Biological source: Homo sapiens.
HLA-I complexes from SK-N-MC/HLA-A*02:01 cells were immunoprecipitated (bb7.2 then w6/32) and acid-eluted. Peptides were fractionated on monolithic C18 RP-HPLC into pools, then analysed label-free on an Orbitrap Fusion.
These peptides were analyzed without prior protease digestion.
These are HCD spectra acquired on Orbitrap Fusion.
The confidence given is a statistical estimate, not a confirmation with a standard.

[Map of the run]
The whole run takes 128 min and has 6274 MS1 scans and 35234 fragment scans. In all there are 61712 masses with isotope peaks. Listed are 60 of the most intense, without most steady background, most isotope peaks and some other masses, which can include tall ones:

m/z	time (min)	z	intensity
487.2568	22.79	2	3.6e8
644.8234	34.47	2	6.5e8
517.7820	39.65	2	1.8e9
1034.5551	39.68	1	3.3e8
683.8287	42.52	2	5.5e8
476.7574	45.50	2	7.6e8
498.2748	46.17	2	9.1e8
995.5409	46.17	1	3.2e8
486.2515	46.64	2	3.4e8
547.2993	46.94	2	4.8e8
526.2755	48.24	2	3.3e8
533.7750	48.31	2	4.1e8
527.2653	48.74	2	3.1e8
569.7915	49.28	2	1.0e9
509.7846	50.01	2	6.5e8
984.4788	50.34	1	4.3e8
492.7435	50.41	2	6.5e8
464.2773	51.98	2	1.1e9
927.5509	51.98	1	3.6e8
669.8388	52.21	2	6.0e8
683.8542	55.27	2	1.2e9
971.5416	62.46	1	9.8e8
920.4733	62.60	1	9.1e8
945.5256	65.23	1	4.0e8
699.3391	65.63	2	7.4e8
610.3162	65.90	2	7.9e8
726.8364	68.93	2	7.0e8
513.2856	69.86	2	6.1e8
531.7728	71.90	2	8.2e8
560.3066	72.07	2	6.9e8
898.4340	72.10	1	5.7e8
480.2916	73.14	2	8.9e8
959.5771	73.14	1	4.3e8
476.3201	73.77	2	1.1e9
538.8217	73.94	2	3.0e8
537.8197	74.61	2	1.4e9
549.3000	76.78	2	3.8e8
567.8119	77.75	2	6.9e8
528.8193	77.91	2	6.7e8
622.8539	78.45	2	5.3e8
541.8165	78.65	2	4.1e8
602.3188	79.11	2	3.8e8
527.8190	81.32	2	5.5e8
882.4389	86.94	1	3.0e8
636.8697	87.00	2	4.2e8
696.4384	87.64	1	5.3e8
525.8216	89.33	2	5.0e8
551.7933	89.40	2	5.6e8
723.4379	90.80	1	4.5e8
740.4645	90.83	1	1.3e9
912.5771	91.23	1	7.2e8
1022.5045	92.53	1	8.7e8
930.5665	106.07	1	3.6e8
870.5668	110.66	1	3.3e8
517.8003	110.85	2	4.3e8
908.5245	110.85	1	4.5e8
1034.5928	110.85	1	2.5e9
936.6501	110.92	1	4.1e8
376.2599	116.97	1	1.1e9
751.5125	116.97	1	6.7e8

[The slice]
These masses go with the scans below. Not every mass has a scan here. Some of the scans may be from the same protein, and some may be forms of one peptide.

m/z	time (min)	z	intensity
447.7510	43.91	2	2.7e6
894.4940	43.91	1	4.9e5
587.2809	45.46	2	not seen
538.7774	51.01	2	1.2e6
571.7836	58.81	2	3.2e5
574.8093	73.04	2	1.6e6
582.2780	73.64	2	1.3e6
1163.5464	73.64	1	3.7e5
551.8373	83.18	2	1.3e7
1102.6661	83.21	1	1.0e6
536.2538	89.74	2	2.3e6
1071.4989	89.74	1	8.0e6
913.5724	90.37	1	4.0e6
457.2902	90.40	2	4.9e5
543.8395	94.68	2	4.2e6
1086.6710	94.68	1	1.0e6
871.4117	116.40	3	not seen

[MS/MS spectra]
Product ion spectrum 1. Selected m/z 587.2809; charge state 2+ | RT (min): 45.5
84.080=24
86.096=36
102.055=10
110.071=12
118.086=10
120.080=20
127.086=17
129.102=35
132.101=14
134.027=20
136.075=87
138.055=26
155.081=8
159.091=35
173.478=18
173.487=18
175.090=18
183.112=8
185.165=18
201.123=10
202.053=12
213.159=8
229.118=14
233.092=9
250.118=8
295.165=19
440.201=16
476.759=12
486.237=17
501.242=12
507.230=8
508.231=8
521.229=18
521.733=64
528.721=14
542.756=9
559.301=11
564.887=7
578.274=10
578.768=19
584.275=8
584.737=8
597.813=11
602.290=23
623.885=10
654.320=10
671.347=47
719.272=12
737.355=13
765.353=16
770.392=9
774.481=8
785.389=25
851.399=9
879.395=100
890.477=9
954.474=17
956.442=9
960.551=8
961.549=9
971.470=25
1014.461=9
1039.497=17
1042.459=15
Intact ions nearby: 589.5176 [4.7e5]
Sequence: RQSETYNYL
Confidence: probable, 95%
Protein: Phosphorylated adapter RNA export protein (PHAX, Q9H814)
Ion assignments:
132.10,y1
295.17,y2
501.24,b4
602.29,b5
765.35,b6
879.40,b7
440.20,b7^2
1042.46,b8
521.73,b8^2
584.28,b5-H2O
737.36,a6
851.40,a7
1014.46,a8
578.27,parent-H2O^2
578.77,parent-NH3^2
86.10,immonium L/I
102.06,immonium E
136.08,immonium Y

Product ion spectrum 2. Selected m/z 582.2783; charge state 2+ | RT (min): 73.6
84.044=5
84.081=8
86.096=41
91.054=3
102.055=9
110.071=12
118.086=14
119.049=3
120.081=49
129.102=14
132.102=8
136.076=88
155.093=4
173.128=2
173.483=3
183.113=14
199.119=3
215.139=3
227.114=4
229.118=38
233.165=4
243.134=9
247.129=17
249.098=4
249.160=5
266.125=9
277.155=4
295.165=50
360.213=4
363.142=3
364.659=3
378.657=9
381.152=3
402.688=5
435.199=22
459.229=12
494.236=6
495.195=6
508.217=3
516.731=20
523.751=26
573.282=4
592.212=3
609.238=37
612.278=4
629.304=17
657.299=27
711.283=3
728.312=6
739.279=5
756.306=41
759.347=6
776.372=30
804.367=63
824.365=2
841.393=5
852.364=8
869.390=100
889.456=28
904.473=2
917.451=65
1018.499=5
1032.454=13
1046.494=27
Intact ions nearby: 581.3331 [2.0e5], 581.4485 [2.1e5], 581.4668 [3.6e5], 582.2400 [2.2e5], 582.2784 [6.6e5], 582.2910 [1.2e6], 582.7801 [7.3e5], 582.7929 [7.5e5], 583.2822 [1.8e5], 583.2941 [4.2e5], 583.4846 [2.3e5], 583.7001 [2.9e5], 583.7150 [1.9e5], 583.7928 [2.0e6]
Sequence: HQDNNFLYL
Confidence: confident, 99%
Protein: Xaa-Pro aminopeptidase 3 (XPNPEP3, Q9NQH7)
Ion assignments:
132.10,y1
295.17,y2
266.13,b2
381.15,b3
495.20,b4
609.24,b5
756.31,b6
378.66,b6^2
869.39,b7
435.20,b7^2
1032.45,b8
516.73,b8^2
277.16,y2-H2O
249.10,b2-NH3
363.14,b3-H2O
592.21,b5-NH3
739.28,b6-NH3
852.36,b7-NH3
508.22,b8-NH3^2
728.31,a6
841.39,a7
84.04,immonium Q-NH3
86.10,immonium L/I
110.07,immonium H
120.08,immonium F
136.08,immonium Y

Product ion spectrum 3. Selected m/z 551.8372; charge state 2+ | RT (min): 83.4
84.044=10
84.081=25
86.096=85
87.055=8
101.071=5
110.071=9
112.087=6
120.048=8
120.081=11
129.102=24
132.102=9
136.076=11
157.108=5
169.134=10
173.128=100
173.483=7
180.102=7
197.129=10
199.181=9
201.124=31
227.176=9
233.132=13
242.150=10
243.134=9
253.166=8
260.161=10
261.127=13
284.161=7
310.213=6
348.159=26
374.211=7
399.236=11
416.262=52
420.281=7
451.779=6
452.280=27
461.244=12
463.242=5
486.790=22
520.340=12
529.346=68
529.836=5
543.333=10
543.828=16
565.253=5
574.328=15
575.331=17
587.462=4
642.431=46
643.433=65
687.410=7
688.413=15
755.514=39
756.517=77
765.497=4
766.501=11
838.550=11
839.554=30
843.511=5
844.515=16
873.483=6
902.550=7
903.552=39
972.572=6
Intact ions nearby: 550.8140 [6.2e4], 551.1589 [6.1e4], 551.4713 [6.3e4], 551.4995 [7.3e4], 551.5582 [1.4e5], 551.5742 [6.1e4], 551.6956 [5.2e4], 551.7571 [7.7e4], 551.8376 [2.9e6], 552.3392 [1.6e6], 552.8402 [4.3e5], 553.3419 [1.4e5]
Sequence: SLM(+15.99)LLIRQL
Confidence: confident, 99%
Protein: Cell division control protein 6 homolog (CDC6, Q99741)
Ion assignments:
132.10,y1
260.16,y2
416.26,y3
529.35,y4
642.43,y5
755.51,y6
902.55,y7
451.78,y7^2
201.12,b2
348.16,b3
461.24,b4
574.33,b5
687.41,b6
843.51,b7
242.15,y2-H2O
243.13,y2-NH3
399.24,y3-NH3
838.55,y7-CH4SO
284.16,b3-CH4SO
173.13,a2
199.18,internal-LL-CO
227.18,internal-LL
233.13,internal-LM(+15.99)-CO
261.13,internal-LM(+15.99)
374.21,internal-LM(+15.99)L
84.04,immonium Q-NH3
86.10,immonium L/I
101.07,immonium Q
112.09,immonium R-NH3

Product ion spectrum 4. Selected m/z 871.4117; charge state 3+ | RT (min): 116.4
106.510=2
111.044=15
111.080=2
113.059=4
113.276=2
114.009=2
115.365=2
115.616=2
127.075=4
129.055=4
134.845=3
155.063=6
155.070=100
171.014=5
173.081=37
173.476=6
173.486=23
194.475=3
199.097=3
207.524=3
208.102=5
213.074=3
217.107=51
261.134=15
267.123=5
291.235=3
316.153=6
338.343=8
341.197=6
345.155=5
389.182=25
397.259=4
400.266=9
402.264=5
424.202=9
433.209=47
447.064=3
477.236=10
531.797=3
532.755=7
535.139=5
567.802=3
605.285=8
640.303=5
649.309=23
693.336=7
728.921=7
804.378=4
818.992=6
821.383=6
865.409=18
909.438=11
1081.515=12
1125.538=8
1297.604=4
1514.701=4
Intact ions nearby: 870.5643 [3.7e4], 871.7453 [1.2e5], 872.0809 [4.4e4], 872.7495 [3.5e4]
Sequence: unknown

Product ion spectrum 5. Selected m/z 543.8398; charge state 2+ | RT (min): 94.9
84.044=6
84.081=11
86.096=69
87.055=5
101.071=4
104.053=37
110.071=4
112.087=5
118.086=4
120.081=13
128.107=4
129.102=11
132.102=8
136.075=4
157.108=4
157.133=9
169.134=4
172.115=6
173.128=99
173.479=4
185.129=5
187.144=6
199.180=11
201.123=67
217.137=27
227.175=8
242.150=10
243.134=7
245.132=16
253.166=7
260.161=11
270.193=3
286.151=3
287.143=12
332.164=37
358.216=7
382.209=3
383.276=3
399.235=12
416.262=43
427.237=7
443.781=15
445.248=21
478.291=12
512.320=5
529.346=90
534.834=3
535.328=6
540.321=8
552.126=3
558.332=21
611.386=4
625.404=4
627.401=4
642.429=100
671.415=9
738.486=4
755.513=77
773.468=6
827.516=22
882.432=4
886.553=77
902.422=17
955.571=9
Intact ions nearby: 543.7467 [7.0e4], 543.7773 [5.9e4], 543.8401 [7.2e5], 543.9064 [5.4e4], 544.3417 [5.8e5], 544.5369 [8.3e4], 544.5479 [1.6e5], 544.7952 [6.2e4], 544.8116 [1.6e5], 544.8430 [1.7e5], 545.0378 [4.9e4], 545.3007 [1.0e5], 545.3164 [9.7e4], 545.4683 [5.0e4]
Against scan 3, the neutral mass is about 15.99 Da lighter. The peaks in common include that scan's b2, y1, y2, y3, y4, y5 and y6. Moved by the same mass: scan 3's b3 to 332.16, b4 to 445.25, b5 to 558.33, b6 to 671.42, b7 to 827.52.
Sequence: SLMLLIRQL
Confidence: confident, 99%
Protein: Cell division control protein 6 homolog (CDC6, Q99741)
Ion assignments:
132.10,y1
260.16,y2
416.26,y3
529.35,y4
642.43,y5
755.51,y6
886.55,y7
443.78,y7^2
201.12,b2
332.16,b3
445.25,b4
558.33,b5
671.42,b6
827.52,b7
955.57,b8
478.29,b8^2
242.15,y2-H2O
243.13,y2-NH3
399.24,y3-NH3
512.32,y4-NH3
625.40,y5-NH3
738.49,y6-NH3
427.24,b4-H2O
540.32,b5-H2O
173.13,a2
534.83,parent-H2O^2
535.33,parent-NH3^2
199.18,internal-LL-CO
217.14,internal-LM-CO
227.18,internal-LL
245.13,internal-LM
270.19,internal-IR
358.22,internal-LML
383.28,internal-LIR
84.04,immonium Q-NH3
86.10,immonium L/I
101.07,immonium Q
104.05,immonium M
112.09,immonium R-NH3

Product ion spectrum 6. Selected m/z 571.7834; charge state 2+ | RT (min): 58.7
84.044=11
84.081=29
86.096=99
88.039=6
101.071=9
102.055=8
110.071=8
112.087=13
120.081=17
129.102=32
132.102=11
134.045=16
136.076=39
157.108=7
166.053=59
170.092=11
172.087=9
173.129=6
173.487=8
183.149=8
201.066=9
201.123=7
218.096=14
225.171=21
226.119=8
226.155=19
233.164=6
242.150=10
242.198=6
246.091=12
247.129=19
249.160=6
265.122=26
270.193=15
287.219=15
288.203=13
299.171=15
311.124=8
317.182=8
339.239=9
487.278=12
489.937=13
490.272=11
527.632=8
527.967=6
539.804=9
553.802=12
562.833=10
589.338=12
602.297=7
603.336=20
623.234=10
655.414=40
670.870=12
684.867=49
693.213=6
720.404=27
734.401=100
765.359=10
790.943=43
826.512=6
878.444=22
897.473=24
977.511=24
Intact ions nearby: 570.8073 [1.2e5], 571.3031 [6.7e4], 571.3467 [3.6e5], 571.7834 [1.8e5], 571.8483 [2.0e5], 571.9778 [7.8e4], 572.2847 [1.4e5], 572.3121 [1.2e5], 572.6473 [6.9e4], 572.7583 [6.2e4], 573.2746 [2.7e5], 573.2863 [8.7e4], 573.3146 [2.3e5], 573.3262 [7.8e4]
Sequence: NMDKIYIVM(+15.99)
Confidence: confident, 99%
Protein: Cyclin-dependent kinase 11B (CDK11B, P21127) (or a close relative)
Ion assignments:
166.05,y1
265.12,y2
897.47,y7
246.09,b2
602.30,b5
765.36,b6
878.44,b7
977.51,b8
102.06,y1-CH4SO
201.12,y2-CH4SO
218.10,a2
84.08,immonium K-NH3
86.10,immonium L/I
88.04,immonium D
136.08,immonium Y

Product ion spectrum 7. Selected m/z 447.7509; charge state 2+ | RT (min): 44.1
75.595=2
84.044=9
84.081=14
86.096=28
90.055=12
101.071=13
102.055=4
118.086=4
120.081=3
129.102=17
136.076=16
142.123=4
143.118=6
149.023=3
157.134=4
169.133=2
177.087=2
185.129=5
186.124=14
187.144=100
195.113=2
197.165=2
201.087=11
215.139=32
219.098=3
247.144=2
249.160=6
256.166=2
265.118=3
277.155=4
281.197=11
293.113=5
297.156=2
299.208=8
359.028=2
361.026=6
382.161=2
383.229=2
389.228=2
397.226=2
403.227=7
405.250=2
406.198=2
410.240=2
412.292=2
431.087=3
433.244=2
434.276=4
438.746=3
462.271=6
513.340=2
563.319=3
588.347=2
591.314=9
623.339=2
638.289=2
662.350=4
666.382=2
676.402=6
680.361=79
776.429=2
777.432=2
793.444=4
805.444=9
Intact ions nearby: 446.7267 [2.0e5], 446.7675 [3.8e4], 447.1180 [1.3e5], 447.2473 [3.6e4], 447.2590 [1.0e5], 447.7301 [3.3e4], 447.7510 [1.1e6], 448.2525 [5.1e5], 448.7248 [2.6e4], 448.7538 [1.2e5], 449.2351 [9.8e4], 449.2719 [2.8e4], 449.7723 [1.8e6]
Sequence: TLGKLYEA
Confidence: confident, 99%
Protein: Cell division control protein 6 homolog (CDC6, Q99741)
Ion assignments:
90.06,y1
219.10,y2
382.16,y3
623.34,y5
680.36,y6
793.44,y7
397.23,y7^2
215.14,b2
513.34,b5
676.40,b6
805.44,b7
403.23,b7^2
201.09,y2-H2O
662.35,y6-H2O
383.23,b4-NH3
187.14,a2
438.75,parent-H2O^2
186.12,internal-GK
249.16,internal-LY-CO
265.12,internal-YE-CO
277.16,internal-LY
293.11,internal-YE
299.21,internal-LGK
405.25,internal-KLY
406.20,internal-LYE
412.29,internal-LGKL
462.27,internal-GKLY
84.04,immonium E-H2O
84.08,immonium K-NH3
86.10,immonium L/I
102.06,immonium E
136.08,immonium Y

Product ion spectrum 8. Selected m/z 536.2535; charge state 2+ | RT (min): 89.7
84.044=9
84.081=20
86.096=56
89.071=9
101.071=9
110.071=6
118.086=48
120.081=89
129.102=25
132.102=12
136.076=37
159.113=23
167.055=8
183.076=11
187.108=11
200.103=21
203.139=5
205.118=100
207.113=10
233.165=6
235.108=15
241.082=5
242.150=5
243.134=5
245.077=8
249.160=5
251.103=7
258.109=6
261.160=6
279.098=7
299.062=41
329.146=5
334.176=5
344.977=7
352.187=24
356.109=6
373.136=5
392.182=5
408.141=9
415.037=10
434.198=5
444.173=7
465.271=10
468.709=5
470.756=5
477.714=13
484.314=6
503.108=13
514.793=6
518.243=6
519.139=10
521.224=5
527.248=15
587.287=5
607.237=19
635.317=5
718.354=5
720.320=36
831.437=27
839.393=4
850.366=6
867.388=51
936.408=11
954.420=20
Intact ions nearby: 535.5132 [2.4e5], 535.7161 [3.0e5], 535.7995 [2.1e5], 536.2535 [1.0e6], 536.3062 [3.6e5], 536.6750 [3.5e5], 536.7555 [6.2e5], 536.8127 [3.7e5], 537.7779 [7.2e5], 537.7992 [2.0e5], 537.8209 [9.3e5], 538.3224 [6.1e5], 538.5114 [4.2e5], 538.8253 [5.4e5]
Sequence: AQEDYLFSV
Confidence: confident, 99%
Protein: Suppressor of cytokine signaling 4 (SOCS4, Q8WXH5) (or a close relative)
Ion assignments:
118.09,y1
205.12,y2
352.19,y3
465.27,y4
200.10,b2
329.15,b3
444.17,b4
607.24,b5
720.32,b6
867.39,b7
954.42,b8
187.11,y2-H2O
334.18,y3-H2O
183.08,b2-NH3
850.37,b7-NH3
936.41,b8-H2O
839.39,a7
527.25,parent-H2O^2
207.11,internal-FS-CO
233.17,internal-LF-CO
235.11,internal-FS
245.08,internal-ED
251.10,internal-DY-CO
258.11,internal-QE
261.16,internal-LF
279.10,internal-DY
373.14,internal-QED
392.18,internal-DYL
408.14,internal-EDY
521.22,internal-EDYL
84.04,immonium E-H2O
86.10,immonium L/I
101.07,immonium Q
120.08,immonium F
136.08,immonium Y

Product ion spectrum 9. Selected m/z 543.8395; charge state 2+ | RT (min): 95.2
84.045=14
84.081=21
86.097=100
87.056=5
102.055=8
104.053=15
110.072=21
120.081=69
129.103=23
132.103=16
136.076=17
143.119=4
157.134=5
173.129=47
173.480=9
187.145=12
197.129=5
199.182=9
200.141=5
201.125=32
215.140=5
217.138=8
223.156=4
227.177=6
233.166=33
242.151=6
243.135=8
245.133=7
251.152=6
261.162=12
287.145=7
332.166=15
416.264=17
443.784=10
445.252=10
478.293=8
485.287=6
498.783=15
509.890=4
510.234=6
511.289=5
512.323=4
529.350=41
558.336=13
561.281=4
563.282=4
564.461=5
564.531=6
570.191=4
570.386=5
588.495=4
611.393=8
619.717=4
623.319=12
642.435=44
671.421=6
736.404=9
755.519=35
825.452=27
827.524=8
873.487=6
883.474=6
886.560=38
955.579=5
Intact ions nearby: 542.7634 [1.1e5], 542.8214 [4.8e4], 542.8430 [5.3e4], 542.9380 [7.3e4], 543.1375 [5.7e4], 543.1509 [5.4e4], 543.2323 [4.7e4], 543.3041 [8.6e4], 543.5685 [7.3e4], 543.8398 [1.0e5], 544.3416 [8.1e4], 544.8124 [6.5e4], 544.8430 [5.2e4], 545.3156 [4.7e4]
The same precursor as scan 5 and at about the same time. Recurring here: that scan's b8^2, y1, y3, y4, y5, y6, y7 and y7^2.
Sequence: SLMLLIRQL
Confidence: confident, 99%
Protein: Cell division control protein 6 homolog (CDC6, Q99741)
Ion assignments:
132.10,y1
416.26,y3
529.35,y4
642.44,y5
755.52,y6
886.56,y7
443.78,y7^2
201.13,b2
332.17,b3
445.25,b4
558.34,b5
671.42,b6
827.52,b7
955.58,b8
478.29,b8^2
242.15,y2-H2O
243.14,y2-NH3
512.32,y4-NH3
173.13,a2
199.18,internal-LL-CO
217.14,internal-LM-CO
227.18,internal-LL
245.13,internal-LM
84.05,immonium Q-NH3
86.10,immonium L/I
104.05,immonium M

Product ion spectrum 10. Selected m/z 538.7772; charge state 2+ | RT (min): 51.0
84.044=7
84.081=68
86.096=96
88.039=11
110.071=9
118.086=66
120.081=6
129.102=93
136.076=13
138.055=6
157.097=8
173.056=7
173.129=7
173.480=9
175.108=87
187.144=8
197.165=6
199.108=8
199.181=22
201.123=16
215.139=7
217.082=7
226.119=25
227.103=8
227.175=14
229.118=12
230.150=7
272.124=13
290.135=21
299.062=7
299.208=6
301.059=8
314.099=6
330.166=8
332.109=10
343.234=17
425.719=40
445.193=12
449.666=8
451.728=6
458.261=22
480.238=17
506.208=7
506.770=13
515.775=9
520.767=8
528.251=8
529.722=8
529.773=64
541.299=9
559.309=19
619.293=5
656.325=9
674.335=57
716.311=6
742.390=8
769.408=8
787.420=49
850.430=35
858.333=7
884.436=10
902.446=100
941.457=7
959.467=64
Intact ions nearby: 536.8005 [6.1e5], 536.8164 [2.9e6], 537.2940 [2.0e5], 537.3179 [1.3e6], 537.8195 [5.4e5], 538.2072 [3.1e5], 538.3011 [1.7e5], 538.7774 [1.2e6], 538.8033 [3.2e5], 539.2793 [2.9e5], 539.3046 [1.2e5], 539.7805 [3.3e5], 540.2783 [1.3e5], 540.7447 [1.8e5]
Sequence: KTLDTDLDGV
Confidence: confident, 99%
Protein: Calpain-1 catalytic subunit (CAPN1, P07384)
Ion assignments:
118.09,y1
175.11,y2
290.14,y3
619.29,y6
230.15,b2
343.23,b3
458.26,b4
559.31,b5
674.34,b6
787.42,b7
902.45,b8
451.73,b8^2
959.47,b9
480.24,b9^2
157.10,y2-H2O
272.12,y3-H2O
716.31,y7-H2O
541.30,b5-H2O
656.33,b6-H2O
769.41,b7-H2O
884.44,b8-H2O
941.46,b9-H2O
529.77,parent-H2O^2
173.06,internal-DG
187.14,internal-TL-CO
201.12,internal-LD-CO
215.14,internal-TL
217.08,internal-DT
229.12,internal-LD
314.10,internal-DTD-H2O
330.17,internal-TLD
332.11,internal-DTD
445.19,internal-LDTD
84.08,immonium K-NH3
86.10,immonium L/I
88.04,immonium D

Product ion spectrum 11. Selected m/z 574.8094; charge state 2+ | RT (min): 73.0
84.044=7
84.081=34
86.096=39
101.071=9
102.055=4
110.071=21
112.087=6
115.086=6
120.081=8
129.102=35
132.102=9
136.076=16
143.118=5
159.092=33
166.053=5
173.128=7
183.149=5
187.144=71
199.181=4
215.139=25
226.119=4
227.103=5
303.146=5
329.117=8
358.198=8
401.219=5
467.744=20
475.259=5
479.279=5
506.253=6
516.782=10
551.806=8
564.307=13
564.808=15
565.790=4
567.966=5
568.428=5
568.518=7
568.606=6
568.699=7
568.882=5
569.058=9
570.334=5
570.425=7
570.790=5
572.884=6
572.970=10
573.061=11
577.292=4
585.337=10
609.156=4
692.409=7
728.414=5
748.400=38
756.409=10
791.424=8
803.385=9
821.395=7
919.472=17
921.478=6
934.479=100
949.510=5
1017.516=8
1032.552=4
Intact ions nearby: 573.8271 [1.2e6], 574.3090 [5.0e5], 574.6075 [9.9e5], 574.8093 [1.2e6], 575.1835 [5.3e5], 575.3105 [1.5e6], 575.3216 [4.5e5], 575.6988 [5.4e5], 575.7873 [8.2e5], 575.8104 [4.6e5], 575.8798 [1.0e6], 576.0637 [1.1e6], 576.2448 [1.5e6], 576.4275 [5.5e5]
Sequence: TLWYRAPEL
Confidence: possible, 60%
Not ruled out: TLWYRAPEI - unlikely, 35%
Protein: Cyclin-dependent kinase 11B (CDK11B, P21127) (or a close relative)
Ion assignments, taking the likeliest candidate:
132.10,y1
358.20,y3
585.34,y5
748.40,y6
934.48,y7
467.74,y7^2
215.14,b2
401.22,b3
791.42,b6
1017.52,b8
187.14,a2
227.10,internal-PE
506.25,internal-WYR
577.29,internal-WYRA
84.04,immonium E-H2O
86.10,immonium L/I
102.06,immonium E
112.09,immonium R-NH3
136.08,immonium Y
159.09,immonium W

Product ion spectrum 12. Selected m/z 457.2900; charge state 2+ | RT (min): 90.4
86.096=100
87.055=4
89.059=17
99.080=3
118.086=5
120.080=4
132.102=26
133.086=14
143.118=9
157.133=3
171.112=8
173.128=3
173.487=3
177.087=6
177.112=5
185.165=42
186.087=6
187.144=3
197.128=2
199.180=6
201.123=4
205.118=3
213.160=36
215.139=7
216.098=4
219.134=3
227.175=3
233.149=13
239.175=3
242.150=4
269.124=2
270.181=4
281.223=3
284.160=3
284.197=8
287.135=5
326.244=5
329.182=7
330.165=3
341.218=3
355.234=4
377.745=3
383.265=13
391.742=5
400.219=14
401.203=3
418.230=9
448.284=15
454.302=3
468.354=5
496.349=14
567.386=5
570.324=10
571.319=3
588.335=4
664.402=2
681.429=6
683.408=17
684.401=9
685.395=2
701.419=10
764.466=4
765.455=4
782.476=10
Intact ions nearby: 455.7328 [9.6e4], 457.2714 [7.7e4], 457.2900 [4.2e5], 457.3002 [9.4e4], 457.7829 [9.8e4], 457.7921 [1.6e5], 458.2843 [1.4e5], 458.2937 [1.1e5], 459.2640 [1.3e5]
Sequence: VLIGIANTL
Confidence: confident, 99%
Protein: Cell division control protein 6 homolog (CDC6, Q99741)
Ion assignments:
132.10,y1
233.15,y2
418.23,y4
588.34,y6
701.42,y7
213.16,b2
326.24,b3
383.27,b4
496.35,b5
567.39,b6
681.43,b7
782.48,b8
215.14,y2-H2O
329.18,y3-H2O
330.17,y3-NH3
400.22,y4-H2O
401.20,y4-NH3
570.32,y6-H2O
683.41,y7-H2O
664.40,b7-NH3
764.47,b8-H2O
765.46,b8-NH3
185.17,a2
468.35,a5
448.28,parent-H2O^2
143.12,internal-IG-CO
171.11,internal-IG
186.09,internal-AN
199.18,internal-LI-CO
216.10,internal-NT
227.18,internal-LI
242.15,internal-GIA
269.12,internal-ANT-H2O
284.20,internal-LIG
287.14,internal-ANT
355.23,internal-IGIA
86.10,immonium L/I
87.06,immonium N

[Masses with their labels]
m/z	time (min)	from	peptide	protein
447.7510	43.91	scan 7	TLGKLYEA	CDC6
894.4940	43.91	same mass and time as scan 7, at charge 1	TLGKLYEA	CDC6
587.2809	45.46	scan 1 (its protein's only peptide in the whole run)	RQSETYNYL	PHAX (rests on one peptide)
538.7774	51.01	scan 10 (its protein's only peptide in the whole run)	KTLDTDLDGV	CAPN1 (rests on one peptide)
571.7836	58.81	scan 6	NMDKIYIVM(+15.99)	CDK11B (or a close relative)
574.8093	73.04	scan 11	TLWYRAPEL (I or L uncertain)	CDK11B (or a close relative)
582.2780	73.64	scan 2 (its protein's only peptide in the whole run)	HQDNNFLYL	XPNPEP3 (rests on one peptide)
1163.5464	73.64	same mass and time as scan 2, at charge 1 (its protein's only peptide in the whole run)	HQDNNFLYL	XPNPEP3 (rests on one peptide)
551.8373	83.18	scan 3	SLM(+15.99)LLIRQL	CDC6
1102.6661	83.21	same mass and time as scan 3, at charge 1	SLM(+15.99)LLIRQL	CDC6
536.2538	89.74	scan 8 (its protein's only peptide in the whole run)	AQEDYLFSV	SOCS4 (or a close relative) (rests on one peptide)
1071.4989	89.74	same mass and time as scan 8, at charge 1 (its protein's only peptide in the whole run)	AQEDYLFSV	SOCS4 (or a close relative) (rests on one peptide)
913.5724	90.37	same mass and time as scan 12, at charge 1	VLIGIANTL	CDC6
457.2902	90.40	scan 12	VLIGIANTL	CDC6
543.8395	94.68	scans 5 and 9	SLMLLIRQL	CDC6
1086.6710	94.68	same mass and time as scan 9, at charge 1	SLMLLIRQL	CDC6
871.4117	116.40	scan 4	unlabelled	-

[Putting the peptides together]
- Scans 3, 5, 7, 9 and 12: 3 peptides of Cell division control protein 6 homolog (CDC6, Q99741). These scans cover residues 312-320, 467-475 and 481-488 of its 560 residues.
- Scans 6 and 11: 2 peptides of Cyclin-dependent kinase 11B (CDK11B, P21127). These scans cover residues 508-516 and 600-608 of its 795 residues. Each could also come from a close relative.